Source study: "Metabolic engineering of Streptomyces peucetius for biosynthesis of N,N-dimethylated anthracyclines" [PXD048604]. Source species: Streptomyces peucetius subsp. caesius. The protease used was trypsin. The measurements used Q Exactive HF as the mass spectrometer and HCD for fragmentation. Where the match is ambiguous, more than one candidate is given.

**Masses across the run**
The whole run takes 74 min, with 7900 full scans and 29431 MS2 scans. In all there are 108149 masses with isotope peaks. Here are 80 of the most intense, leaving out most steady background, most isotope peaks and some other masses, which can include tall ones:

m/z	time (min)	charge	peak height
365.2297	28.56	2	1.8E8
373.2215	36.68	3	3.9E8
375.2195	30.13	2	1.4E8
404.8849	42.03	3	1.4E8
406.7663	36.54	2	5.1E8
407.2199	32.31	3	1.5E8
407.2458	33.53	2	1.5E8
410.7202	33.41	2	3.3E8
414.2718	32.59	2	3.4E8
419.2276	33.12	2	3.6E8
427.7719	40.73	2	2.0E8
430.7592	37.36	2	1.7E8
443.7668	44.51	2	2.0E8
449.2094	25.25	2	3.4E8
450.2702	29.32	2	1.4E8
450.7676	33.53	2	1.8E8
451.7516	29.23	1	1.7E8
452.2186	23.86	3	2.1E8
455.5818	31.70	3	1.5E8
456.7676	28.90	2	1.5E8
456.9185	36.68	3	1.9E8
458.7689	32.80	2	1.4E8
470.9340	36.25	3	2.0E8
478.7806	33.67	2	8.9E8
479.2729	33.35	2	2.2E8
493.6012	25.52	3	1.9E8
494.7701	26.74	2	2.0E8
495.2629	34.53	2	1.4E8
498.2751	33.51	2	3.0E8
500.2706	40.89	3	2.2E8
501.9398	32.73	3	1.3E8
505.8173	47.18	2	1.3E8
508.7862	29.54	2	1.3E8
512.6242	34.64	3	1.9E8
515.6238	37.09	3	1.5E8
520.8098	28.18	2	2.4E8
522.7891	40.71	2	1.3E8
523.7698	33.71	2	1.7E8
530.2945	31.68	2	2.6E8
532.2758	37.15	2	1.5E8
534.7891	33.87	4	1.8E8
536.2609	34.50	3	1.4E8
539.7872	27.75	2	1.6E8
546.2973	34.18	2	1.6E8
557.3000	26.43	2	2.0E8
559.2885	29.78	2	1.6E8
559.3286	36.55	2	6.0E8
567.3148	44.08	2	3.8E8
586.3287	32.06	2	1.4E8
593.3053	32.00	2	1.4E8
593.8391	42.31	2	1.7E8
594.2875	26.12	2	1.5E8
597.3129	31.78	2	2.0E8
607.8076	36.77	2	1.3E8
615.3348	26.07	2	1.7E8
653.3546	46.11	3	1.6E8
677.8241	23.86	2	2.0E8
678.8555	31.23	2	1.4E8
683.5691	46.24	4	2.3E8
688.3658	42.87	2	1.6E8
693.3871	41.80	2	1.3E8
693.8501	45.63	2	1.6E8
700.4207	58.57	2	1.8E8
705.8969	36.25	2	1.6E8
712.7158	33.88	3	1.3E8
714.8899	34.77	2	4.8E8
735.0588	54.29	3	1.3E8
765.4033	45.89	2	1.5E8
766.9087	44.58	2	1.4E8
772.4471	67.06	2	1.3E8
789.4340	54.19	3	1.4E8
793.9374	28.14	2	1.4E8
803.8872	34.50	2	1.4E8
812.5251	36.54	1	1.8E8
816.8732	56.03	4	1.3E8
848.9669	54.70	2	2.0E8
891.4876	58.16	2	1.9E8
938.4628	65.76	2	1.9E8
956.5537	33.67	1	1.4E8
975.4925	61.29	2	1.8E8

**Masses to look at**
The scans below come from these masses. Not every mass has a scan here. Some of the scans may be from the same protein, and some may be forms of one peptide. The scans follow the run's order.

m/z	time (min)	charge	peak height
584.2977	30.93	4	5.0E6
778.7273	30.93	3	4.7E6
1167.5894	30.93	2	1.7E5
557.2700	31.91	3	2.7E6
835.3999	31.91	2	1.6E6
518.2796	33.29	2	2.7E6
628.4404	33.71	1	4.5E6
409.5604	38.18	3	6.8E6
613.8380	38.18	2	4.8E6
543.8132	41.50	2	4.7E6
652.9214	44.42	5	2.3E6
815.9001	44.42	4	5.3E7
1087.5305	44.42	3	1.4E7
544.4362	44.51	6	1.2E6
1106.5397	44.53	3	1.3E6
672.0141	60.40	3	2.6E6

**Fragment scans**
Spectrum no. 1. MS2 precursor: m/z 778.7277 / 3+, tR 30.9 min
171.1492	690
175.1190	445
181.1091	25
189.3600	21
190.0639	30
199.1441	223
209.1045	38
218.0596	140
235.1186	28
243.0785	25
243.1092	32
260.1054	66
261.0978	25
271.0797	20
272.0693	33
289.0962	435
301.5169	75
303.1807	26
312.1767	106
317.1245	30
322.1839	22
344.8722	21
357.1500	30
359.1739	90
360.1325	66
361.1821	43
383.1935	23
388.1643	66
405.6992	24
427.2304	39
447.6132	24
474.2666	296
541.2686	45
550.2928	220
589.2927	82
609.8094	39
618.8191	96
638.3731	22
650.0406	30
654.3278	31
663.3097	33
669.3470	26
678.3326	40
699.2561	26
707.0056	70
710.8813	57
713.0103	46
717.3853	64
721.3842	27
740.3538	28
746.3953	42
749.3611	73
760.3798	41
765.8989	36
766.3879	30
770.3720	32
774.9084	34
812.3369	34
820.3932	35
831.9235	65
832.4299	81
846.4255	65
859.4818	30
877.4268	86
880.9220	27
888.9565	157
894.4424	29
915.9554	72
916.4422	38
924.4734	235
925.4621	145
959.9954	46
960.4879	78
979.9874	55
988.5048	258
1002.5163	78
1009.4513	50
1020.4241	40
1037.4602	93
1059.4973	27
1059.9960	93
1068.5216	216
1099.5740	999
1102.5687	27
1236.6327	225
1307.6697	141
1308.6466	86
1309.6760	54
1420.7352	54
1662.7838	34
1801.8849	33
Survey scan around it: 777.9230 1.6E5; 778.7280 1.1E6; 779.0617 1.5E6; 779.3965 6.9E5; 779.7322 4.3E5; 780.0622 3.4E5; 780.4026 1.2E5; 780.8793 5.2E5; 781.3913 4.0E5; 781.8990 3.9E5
Peak assignments: 171.1492 is a2, 175.1190 is y1, 181.1091 is AH-CO internal, 190.0639 is C[Carbamidomethyl]G-CO internal, 199.1441 is b2, 209.1045 is AH internal, 218.0596 is C[Carbamidomethyl]G internal, 235.1186 is HP internal, 243.1092 is NQ internal, 260.1054 is VC[Carbamidomethyl] internal, 289.0962 is C[Carbamidomethyl]GA internal, 357.1500 is NNQ internal, 359.1739 is b3, 360.1325 is C[Carbamidomethyl]GAA internal, 361.1821 is y3, 383.1935 is PGVE internal, 388.1643 is VC[Carbamidomethyl]GA internal, 427.2304 is NQLA internal, 474.2666 is y4, 550.2928 is y10++, 589.2927 is y5, 609.8094 is y11-H2O++, 618.8191 is y11++, 710.8813 is y13++, 717.3853 is y6, 765.8989 is y14-H2O++, 766.3879 is y14-NH3++, 774.9084 is y14++, 831.9235 is y15++, 832.4299 is y15++ 13C, 846.4255 is y7, 888.9565 is y16++, 915.9554 is y17-NH3++, 924.4734 is y17++, 959.9954 is y18++, 979.9874 is y19-NH3++, 988.5048 is y19++, 1002.5163 is y9, 1059.4973 is y20-H2O++, 1059.9960 is y20-NH3++, 1068.5216 is y20++, 1099.5740 is y10, 1236.6327 is y11, 1307.6697 is y12, 1420.7352 is y13
Hits:
1. VVC[Carbamidomethyl]GAANNQLAHPGVEKDLADR (prob. 0.99)

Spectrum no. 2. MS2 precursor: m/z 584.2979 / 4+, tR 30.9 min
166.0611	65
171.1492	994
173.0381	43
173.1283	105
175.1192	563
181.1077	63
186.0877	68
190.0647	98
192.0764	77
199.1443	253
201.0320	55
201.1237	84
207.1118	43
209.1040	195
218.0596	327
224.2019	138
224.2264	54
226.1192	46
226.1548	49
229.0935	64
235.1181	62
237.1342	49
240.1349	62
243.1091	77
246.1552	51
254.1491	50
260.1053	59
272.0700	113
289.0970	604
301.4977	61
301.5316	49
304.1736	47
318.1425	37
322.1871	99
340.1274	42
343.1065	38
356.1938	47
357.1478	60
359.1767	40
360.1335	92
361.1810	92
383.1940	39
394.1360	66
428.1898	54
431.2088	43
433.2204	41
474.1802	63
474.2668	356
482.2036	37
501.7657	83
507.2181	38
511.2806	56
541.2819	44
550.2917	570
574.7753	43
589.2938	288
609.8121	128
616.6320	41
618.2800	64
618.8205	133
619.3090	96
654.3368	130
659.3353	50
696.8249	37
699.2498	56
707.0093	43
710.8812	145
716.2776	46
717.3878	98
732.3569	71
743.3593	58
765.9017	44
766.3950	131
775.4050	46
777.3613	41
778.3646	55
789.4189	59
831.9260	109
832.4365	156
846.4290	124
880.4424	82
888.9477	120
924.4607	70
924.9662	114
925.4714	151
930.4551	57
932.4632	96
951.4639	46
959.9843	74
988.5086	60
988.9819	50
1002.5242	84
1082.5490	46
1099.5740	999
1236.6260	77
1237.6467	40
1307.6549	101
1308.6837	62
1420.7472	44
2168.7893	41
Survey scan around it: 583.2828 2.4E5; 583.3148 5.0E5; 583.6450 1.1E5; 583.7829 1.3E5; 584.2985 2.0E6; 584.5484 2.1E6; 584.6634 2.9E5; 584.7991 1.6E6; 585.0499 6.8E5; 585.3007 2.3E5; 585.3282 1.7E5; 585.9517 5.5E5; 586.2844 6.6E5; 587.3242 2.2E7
Same neutral mass as scan 1, in a different charge state and at about the same time. Recurring here: scan 1's y12, y13, y13++, y15++, y16++, y17++, y18++ and y19++.
Peak assignments: 171.1492 is a2, 175.1192 is y1, 181.1077 is AH-CO internal, 186.0877 is AN internal, 190.0647 is C[Carbamidomethyl]G-CO internal, 199.1443 is b2, 209.1040 is AH internal, 218.0596 is C[Carbamidomethyl]G internal, 229.0935 is NN internal, 235.1181 is HP internal, 243.1091 is NQ internal, 254.1491 is PGV internal, 260.1053 is VC[Carbamidomethyl] internal, 289.0970 is C[Carbamidomethyl]GA internal, 322.1871 is LAH internal, 356.1938 is NQL internal, 359.1767 is b3, 360.1335 is C[Carbamidomethyl]GAA internal, 361.1810 is y3, 383.1940 is PGVE internal, 428.1898 is ANNQ internal, 474.2668 is y4, 501.7657 is y9++, 541.2819 is y10-H2O++, 550.2917 is y10++, 589.2938 is y5, 609.8121 is y11-H2O++, 618.8205 is y11++, 654.3368 is y12++, 659.3353 is y19+++, 710.8812 is y13++, 717.3878 is y6, 765.9017 is y14-H2O++, 766.3950 is y14-NH3++, 831.9260 is y15++, 846.4290 is y7, 880.4424 is y16-NH3++, 888.9477 is y16++, 924.4607 is y17++, 924.9662 is y17++ 13C, 925.4714 is y17++ 13C2, 951.4639 is y18-NH3++, 959.9843 is y18++, 988.5086 is y19++, 1002.5242 is y9, 1082.5490 is y10-NH3, 1099.5740 is y10, 1236.6260 is y11, 1307.6549 is y12, 1420.7472 is y13
Hits:
1. VVC[Carbamidomethyl]GAANNQLAHPGVEKDLADR (prob. 0.99)

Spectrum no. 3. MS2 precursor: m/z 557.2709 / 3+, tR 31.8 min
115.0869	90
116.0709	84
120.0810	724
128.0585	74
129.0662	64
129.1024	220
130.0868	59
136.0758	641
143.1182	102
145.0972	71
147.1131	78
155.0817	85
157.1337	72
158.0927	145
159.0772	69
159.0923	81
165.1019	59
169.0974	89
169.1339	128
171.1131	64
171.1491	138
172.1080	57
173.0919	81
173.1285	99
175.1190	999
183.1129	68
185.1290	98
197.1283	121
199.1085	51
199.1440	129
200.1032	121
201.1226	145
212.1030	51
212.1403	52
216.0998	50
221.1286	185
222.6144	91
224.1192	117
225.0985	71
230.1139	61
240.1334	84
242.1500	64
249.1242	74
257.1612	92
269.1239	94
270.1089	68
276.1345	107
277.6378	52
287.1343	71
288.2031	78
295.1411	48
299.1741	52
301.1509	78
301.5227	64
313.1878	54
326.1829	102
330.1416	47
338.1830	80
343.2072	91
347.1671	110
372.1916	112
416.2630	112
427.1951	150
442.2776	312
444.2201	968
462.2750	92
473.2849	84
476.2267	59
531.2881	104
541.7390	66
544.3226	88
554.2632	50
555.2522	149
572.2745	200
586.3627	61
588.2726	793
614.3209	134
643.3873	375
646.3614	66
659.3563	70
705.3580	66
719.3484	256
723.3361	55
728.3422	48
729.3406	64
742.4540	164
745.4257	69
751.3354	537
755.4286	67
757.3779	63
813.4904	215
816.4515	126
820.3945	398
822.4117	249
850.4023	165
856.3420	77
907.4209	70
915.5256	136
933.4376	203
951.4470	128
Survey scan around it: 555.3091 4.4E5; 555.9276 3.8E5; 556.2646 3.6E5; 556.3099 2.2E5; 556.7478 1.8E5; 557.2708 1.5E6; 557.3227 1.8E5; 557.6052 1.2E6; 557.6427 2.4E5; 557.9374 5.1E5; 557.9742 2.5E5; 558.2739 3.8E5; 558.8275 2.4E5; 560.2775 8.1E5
Peak assignments: 120.0810 is immonium F, 136.0758 is immonium Y, 155.0817 is PG internal, 158.0927 is y1-NH3, 173.1285 is VT-CO internal, 175.1190 is y1, 183.1129 is VT-H2O internal, 201.1226 is VT internal, 216.0998 is NT internal, 221.1286 is TF-CO internal, 222.6144 is y4++, 249.1242 is TF internal, 270.1089 is PGD internal, 276.1345 is FQ internal, 277.6378 is y5-H2O++, 330.1416 is y3-NH3, 347.1671 is y3, 427.1951 is y4-NH3, 444.2201 is y4, 476.2267 is b8++, 554.2632 is y5-H2O, 555.2522 is y5-NH3, 572.2745 is y5, 588.2726 is b5, 719.3484 is y6, 723.3361 is a6, 751.3354 is b6, 820.3945 is y7, 822.4117 is a7, 850.4023 is b7, 933.4376 is b8-H2O, 951.4470 is b8
Hits:
1. TRNTDYVTFQPGDR (prob. 0.99)

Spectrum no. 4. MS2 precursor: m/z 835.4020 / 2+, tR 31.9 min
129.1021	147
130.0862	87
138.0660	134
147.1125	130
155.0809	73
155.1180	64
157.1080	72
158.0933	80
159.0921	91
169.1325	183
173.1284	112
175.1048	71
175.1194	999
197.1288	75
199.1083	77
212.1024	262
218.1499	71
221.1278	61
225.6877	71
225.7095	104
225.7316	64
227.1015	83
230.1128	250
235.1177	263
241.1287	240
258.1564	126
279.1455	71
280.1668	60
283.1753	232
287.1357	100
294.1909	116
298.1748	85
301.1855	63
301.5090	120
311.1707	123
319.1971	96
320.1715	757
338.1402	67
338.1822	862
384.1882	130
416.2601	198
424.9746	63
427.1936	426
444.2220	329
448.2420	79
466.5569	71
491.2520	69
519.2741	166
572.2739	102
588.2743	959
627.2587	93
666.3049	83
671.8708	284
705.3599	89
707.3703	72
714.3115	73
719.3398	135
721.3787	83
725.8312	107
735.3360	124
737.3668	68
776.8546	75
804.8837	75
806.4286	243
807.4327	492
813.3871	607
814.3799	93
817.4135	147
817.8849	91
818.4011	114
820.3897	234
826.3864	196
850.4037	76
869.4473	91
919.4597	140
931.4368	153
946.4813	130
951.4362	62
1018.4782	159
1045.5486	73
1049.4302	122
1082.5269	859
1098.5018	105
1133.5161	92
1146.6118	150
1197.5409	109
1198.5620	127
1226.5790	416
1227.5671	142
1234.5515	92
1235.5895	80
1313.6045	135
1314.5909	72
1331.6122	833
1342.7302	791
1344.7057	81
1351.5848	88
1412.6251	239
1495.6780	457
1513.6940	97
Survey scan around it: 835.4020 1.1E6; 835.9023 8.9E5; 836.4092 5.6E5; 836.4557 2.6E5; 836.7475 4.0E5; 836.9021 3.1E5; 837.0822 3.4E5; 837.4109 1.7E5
The same neutral mass as scan 3, in a different charge state and at about the same time. Recurring here: scan 3's b5, b7, b8, y1, y4, y5, y6 and y7.
Peak assignments: 157.1080 is y1-H2O, 158.0933 is y1-NH3, 175.1194 is y1, 241.1287 is b2-NH3, 258.1564 is b2, 427.1936 is y4-NH3, 444.2220 is y4, 572.2739 is y5, 588.2743 is b5, 719.3398 is y6, 820.3897 is y7, 826.3864 is parent-H2O++, 850.4037 is b7, 919.4597 is y8, 951.4362 is b8, 1082.5269 is y9, 1098.5018 is b9, 1197.5409 is y10, 1226.5790 is b10, 1412.6251 is y12, 1495.6780 is b13
Hits:
1. TRNTDYVTFQPGDR (prob. 0.99)

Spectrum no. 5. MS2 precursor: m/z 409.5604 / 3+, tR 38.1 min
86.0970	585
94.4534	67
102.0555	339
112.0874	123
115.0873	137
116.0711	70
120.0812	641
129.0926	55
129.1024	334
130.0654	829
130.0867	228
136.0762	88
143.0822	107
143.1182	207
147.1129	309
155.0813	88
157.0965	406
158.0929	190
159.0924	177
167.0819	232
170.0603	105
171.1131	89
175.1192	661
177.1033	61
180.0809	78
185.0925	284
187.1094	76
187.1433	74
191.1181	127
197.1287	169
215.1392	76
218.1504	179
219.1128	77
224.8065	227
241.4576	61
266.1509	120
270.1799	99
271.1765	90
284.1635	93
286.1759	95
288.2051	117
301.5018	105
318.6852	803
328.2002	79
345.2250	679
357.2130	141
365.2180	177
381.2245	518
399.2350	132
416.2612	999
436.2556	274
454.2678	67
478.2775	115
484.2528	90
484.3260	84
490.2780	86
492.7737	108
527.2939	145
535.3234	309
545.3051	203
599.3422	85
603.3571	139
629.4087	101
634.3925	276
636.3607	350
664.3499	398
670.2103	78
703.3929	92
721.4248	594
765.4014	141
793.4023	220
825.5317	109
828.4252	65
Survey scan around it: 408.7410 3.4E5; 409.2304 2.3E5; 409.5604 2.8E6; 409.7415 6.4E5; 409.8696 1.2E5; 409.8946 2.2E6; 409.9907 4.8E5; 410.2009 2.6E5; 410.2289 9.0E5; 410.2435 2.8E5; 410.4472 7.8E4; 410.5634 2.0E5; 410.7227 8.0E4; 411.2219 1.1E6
Peak assignments: 86.0970 is immonium L/I, 102.0555 is a1, 112.0874 is immonium R-NH3, 158.0929 is y1-NH3, 159.0924 is immonium W, 175.1192 is y1, 191.1181 is b3-H2O++, 215.1392 is a2, 271.1765 is y2-NH3, 288.2051 is y2, 328.2002 is y3-NH3, 345.2250 is y3, 381.2245 is b3-H2O, 399.2350 is b3, 416.2612 is y4, 478.2775 is b4-H2O, 492.7737 is y8++, 527.2939 is y5-H2O, 545.3051 is y5, 793.4023 is b6-H2O
Hits:
1. ELRPWEAGIR (prob. 0.99)

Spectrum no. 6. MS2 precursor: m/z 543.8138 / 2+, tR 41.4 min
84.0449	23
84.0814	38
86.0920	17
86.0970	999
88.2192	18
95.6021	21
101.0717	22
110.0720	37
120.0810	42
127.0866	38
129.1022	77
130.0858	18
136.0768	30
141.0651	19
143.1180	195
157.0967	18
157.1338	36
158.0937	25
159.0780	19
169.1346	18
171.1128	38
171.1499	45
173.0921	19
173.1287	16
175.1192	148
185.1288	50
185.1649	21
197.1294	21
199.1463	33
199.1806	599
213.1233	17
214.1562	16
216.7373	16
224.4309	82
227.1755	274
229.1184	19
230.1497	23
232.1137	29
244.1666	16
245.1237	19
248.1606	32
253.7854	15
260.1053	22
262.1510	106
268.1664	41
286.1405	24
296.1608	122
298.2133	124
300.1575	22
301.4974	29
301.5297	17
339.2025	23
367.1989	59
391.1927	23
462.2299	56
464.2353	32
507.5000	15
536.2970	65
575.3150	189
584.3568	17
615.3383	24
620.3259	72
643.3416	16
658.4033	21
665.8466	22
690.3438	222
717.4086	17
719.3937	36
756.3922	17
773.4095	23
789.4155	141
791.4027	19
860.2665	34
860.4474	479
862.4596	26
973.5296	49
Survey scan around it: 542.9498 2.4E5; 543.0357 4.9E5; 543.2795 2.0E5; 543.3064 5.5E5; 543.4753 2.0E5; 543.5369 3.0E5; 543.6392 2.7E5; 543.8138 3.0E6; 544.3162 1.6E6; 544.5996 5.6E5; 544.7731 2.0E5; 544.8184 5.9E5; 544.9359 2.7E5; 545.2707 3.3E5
Peak assignments: 84.0449 is immonium E-H2O, 86.0970 is immonium L/I, 143.1180 is AV-CO internal, 157.1338 is IA-CO internal, 158.0937 is y1-NH3, 171.1128 is AV internal, 175.1192 is y1, 185.1288 is IA internal, 199.1806 is a2, 227.1755 is b2, 229.1184 is DL internal, 245.1237 is y2-NH3, 262.1510 is y2, 286.1405 is AVD internal, 298.2133 is b3, 300.1575 is DLA internal, 391.1927 is y3, 462.2299 is y4, 575.3150 is y5, 690.3438 is y6, 789.4155 is y7, 860.4474 is y8, 973.5296 is y9
Hits:
1. IIAVDLAESR (prob. 0.99)

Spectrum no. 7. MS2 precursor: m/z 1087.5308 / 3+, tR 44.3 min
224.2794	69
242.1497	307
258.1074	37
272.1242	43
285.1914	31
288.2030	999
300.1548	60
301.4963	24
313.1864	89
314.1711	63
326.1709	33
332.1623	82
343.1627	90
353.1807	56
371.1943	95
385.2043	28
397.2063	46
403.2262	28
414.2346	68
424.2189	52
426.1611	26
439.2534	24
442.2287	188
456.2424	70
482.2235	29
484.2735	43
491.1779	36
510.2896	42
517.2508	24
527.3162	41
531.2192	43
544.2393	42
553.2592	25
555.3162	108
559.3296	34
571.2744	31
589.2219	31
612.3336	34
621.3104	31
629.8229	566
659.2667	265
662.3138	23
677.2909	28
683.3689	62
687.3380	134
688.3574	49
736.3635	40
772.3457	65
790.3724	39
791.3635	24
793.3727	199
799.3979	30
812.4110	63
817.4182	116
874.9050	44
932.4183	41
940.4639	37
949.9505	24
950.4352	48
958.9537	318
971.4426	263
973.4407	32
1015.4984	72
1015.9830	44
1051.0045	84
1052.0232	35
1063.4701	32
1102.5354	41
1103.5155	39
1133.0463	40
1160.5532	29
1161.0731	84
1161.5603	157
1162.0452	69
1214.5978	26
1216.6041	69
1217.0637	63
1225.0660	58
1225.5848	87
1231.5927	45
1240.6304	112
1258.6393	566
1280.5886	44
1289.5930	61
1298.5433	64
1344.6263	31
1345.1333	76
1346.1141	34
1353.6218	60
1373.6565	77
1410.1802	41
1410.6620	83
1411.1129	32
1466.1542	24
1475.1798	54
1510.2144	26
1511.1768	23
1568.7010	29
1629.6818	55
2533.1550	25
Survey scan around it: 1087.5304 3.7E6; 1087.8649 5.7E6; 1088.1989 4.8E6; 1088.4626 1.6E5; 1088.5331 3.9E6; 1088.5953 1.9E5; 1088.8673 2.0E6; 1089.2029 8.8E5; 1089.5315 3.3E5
Peak assignments: 242.1497 is b3, 258.1074 is QE internal, 285.1914 is a4, 288.2030 is y2, 300.1548 is VAE internal, 313.1864 is b4, 314.1711 is AEL internal, 332.1623 is PAY internal, 353.1807 is ELQ-H2O internal, 371.1943 is ELQ internal, 403.2262 is y3, 414.2346 is a5, 424.2189 is b5-H2O, 442.2287 is b5, 491.1779 is YPDD internal, 517.2508 is y8++, 527.3162 is a6, 544.2393 is PAYPD internal, 553.2592 is PDDPK internal, 555.3162 is b6, 559.3296 is y4, 571.2744 is PKTDE internal, 621.3104 is y10-NH3++, 629.8229 is y10++, 659.2667 is PAYPDD internal, 683.3689 is b7, 687.3380 is y11++, 793.3727 is y13++, 799.3979 is y6-H2O, 812.4110 is b8, 817.4182 is y6, 874.9050 is y14++, 940.4639 is b9, 949.9505 is y16-H2O++, 950.4352 is y16-NH3++, 958.9537 is y16++, 1015.4984 is y17++, 1051.0045 is y18++, 1160.5532 is b11, 1161.0731 is y20++, 1225.0660 is y21++, 1231.5927 is b12, 1240.6304 is y10-H2O, 1258.6393 is y10, 1280.5886 is y22-H2O++, 1289.5930 is y22++, 1344.6263 is y23-H2O++, 1345.1333 is y23-NH3++, 1353.6218 is y23++, 1373.6565 is y11, 1410.1802 is y24++, 1510.2144 is y26++, 1568.7010 is y13-NH3
Hits:
1. AAVAELQEQGYALPAYPDDPKTDEERDIR (prob. 0.99)

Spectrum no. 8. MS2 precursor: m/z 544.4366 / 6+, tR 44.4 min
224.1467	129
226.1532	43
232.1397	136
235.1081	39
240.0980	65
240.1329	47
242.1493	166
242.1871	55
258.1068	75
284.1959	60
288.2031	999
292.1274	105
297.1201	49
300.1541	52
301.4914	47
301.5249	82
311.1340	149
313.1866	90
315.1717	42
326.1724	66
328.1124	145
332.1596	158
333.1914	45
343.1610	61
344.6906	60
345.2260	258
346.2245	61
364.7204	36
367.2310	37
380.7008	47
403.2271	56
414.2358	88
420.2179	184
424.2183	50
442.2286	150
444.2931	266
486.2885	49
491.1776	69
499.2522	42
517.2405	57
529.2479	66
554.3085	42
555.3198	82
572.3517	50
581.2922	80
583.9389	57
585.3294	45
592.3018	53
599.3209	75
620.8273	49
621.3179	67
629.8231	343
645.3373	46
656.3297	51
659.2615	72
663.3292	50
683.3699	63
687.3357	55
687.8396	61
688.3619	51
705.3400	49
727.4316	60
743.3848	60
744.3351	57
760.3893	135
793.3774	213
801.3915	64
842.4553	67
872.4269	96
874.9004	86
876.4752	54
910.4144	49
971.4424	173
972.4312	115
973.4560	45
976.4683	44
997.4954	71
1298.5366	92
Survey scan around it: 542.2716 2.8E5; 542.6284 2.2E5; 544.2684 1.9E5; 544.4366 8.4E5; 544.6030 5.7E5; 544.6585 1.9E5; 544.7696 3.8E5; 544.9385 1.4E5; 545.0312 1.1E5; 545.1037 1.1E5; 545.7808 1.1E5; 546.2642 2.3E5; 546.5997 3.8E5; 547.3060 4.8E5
Peak assignments: 226.1532 is PK internal, 235.1081 is YA internal, 240.0980 is QE-H2O internal, 242.1493 is b3, 258.1068 is QE internal, 288.2031 is y2, 292.1274 is GYA internal, 300.1541 is VAE internal, 313.1866 is b4, 328.1124 is PDD internal, 332.1596 is PAY internal, 344.6906 is y5++, 403.2271 is y3, 414.2358 is a5, 420.2179 is y10+++, 424.2183 is b5-H2O, 442.2286 is b5, 491.1776 is YPDD internal, 499.2522 is LQEQ internal, 517.2405 is y8++, 529.2479 is y13+++, 555.3198 is b6, 581.2922 is y9++, 620.8273 is y10-H2O++, 621.3179 is y10-NH3++, 629.8231 is y10++, 659.2615 is PAYPDD internal, 683.3699 is b7, 687.3357 is y11++, 687.8396 is y11++ 13C, 688.3619 is y5, 793.3774 is y13++, 874.9004 is y14++, 910.4144 is y15++, 997.4954 is b10
Hits:
1. AAVAELQEQGYALPAYPDDPKTDEERDIR at M+1 (prob. 0.99)

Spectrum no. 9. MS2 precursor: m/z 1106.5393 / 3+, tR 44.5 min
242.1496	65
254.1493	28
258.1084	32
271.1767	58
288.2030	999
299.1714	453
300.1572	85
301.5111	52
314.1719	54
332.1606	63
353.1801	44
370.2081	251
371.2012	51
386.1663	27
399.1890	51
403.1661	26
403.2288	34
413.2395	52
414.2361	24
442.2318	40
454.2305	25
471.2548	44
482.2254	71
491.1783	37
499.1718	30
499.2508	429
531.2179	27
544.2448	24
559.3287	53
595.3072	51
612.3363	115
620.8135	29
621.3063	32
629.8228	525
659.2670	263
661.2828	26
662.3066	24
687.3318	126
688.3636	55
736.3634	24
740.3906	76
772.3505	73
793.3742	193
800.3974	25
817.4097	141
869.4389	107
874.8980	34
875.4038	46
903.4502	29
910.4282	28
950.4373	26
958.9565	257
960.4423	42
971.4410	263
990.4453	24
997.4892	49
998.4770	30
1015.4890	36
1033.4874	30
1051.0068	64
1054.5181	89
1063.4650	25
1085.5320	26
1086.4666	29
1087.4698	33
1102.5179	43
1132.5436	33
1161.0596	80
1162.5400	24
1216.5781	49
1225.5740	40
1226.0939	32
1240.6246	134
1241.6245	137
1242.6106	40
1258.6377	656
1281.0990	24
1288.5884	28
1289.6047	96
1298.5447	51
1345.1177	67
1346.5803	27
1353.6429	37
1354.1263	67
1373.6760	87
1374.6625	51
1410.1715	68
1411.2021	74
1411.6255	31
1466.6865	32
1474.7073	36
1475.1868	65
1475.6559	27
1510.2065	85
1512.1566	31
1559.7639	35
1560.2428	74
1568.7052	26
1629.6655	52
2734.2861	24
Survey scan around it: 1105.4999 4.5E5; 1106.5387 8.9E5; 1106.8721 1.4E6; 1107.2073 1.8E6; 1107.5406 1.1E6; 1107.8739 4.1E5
Against scan 7, this peptide measures about 57.03 Da heavier. The peaks in common include scan 7's y16++, y17++, y18++, y20++, y22++, y23++, y24++ and y26++. Shifted by that mass: that scan's b3 to 299.1714, b4 to 370.2081, b5 to 499.2508, b6 to 612.3363, b7 to 740.3906.
Peak assignments: 242.1496 is LQ internal, 258.1084 is QE internal, 271.1767 is a3, 288.2030 is y2, 299.1714 is b3, 300.1572 is VAE internal, 314.1719 is AEL internal, 332.1606 is PAY internal, 370.2081 is b4, 386.1663 is QEQ internal, 403.2288 is y3, 413.2395 is VAEL internal, 442.2318 is AELQ internal, 471.2548 is a5, 491.1783 is YPDD internal, 499.2508 is b5, 559.3287 is y4, 612.3363 is b6, 620.8135 is y10-H2O++, 621.3063 is y10-NH3++, 629.8228 is y10++, 659.2670 is PAYPDD internal, 687.3318 is y11++, 688.3636 is y5, 740.3906 is b7, 793.3742 is y13++, 800.3974 is y6-NH3, 817.4097 is y6, 869.4389 is b8, 874.8980 is y14++, 875.4038 is y14++ 13C, 910.4282 is y15++, 950.4373 is y16-NH3++, 958.9565 is y16++, 997.4892 is b9, 1015.4890 is y17++, 1033.4874 is y8, 1051.0068 is y18++, 1054.5181 is b10, 1132.5436 is y19++, 1161.0596 is y20++, 1216.5781 is y21-NH3++, 1240.6246 is y10-H2O, 1241.6245 is y10-NH3, 1258.6377 is y10, 1281.0990 is y22-NH3++, 1289.6047 is y22++, 1345.1177 is y23-NH3++, 1353.6429 is y23++, 1373.6760 is y11, 1410.1715 is y24++, 1474.7073 is y25++, 1510.2065 is y26++, 1559.7639 is y27++, 1568.7052 is y13-NH3
Hits:
1. [Carbamidomethyl]-AAVAELQEQGYALPAYPDDPKTDEERDIR (prob. 0.75)

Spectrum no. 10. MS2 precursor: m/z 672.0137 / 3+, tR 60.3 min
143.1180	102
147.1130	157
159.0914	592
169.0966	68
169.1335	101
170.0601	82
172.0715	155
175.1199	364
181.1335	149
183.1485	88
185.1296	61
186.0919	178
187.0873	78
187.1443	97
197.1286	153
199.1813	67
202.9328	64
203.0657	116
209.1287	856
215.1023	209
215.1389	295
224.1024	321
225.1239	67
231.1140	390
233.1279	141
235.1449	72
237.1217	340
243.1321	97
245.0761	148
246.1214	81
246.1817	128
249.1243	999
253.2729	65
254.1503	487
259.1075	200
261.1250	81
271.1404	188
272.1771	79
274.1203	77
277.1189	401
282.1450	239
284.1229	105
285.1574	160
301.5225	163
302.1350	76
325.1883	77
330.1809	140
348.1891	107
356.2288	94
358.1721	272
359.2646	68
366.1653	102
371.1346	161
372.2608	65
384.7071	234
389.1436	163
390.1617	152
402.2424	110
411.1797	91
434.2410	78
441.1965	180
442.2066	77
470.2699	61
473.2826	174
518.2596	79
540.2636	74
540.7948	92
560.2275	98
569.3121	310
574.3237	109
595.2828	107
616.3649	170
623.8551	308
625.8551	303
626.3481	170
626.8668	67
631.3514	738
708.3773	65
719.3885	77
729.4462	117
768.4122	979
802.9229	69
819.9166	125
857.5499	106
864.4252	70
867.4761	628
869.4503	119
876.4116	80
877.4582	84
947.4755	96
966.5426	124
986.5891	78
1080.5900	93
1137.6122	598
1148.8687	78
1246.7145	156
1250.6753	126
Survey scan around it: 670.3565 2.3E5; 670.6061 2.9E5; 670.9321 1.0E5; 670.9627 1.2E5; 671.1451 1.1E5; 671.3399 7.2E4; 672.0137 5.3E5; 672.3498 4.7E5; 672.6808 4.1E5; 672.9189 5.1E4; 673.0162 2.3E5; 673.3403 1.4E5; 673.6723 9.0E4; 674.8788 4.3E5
Peak assignments: 159.0914 is immonium W, 172.0715 is GN internal, 175.1199 is y1, 203.0657 is DS internal, 215.1023 is VD internal, 249.1243 is a2, 259.1075 is b2-H2O, 271.1404 is GNV internal, 277.1189 is b2, 284.1229 is VDS-H2O internal, 302.1350 is VDS internal, 348.1891 is a3, 358.1721 is b3-H2O, 371.1346 is DSW-H2O internal, 384.7071 is y8++, 389.1436 is DSW internal, 402.2424 is y4, 434.2410 is y9++, 473.2826 is y5, 540.7948 is y11++, 560.2275 is b5-H2O, 569.3121 is y12++, 574.3237 is y6, 625.8551 is y13++, 631.3514 is y7, 768.4122 is y8, 819.9166 is y16++, 867.4761 is y9, 869.4503 is y17++, 966.5426 is y10, 1080.5900 is y11, 1137.6122 is y12, 1250.6753 is y13
Hits:
1. EFVDSWLGNVVHGTAGAVR (prob. 0.99)

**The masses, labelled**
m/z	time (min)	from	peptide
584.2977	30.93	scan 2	VVC[Carbamidomethyl]GAANNQLAHPGVEKDLADR
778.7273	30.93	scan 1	VVC[Carbamidomethyl]GAANNQLAHPGVEKDLADR
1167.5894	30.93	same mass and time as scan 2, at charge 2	VVC[Carbamidomethyl]GAANNQLAHPGVEKDLADR
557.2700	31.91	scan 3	TRNTDYVTFQPGDR
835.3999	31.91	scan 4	TRNTDYVTFQPGDR
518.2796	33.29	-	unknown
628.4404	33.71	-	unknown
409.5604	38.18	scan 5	ELRPWEAGIR
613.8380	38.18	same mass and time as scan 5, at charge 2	ELRPWEAGIR
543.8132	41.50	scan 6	IIAVDLAESR
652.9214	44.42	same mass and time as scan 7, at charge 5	AAVAELQEQGYALPAYPDDPKTDEERDIR
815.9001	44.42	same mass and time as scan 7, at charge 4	AAVAELQEQGYALPAYPDDPKTDEERDIR
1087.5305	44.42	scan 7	AAVAELQEQGYALPAYPDDPKTDEERDIR
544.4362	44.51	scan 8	AAVAELQEQGYALPAYPDDPKTDEERDIR at M+1
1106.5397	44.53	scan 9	[Carbamidomethyl]-AAVAELQEQGYALPAYPDDPKTDEERDIR (uncertain)
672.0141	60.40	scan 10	EFVDSWLGNVVHGTAGAVR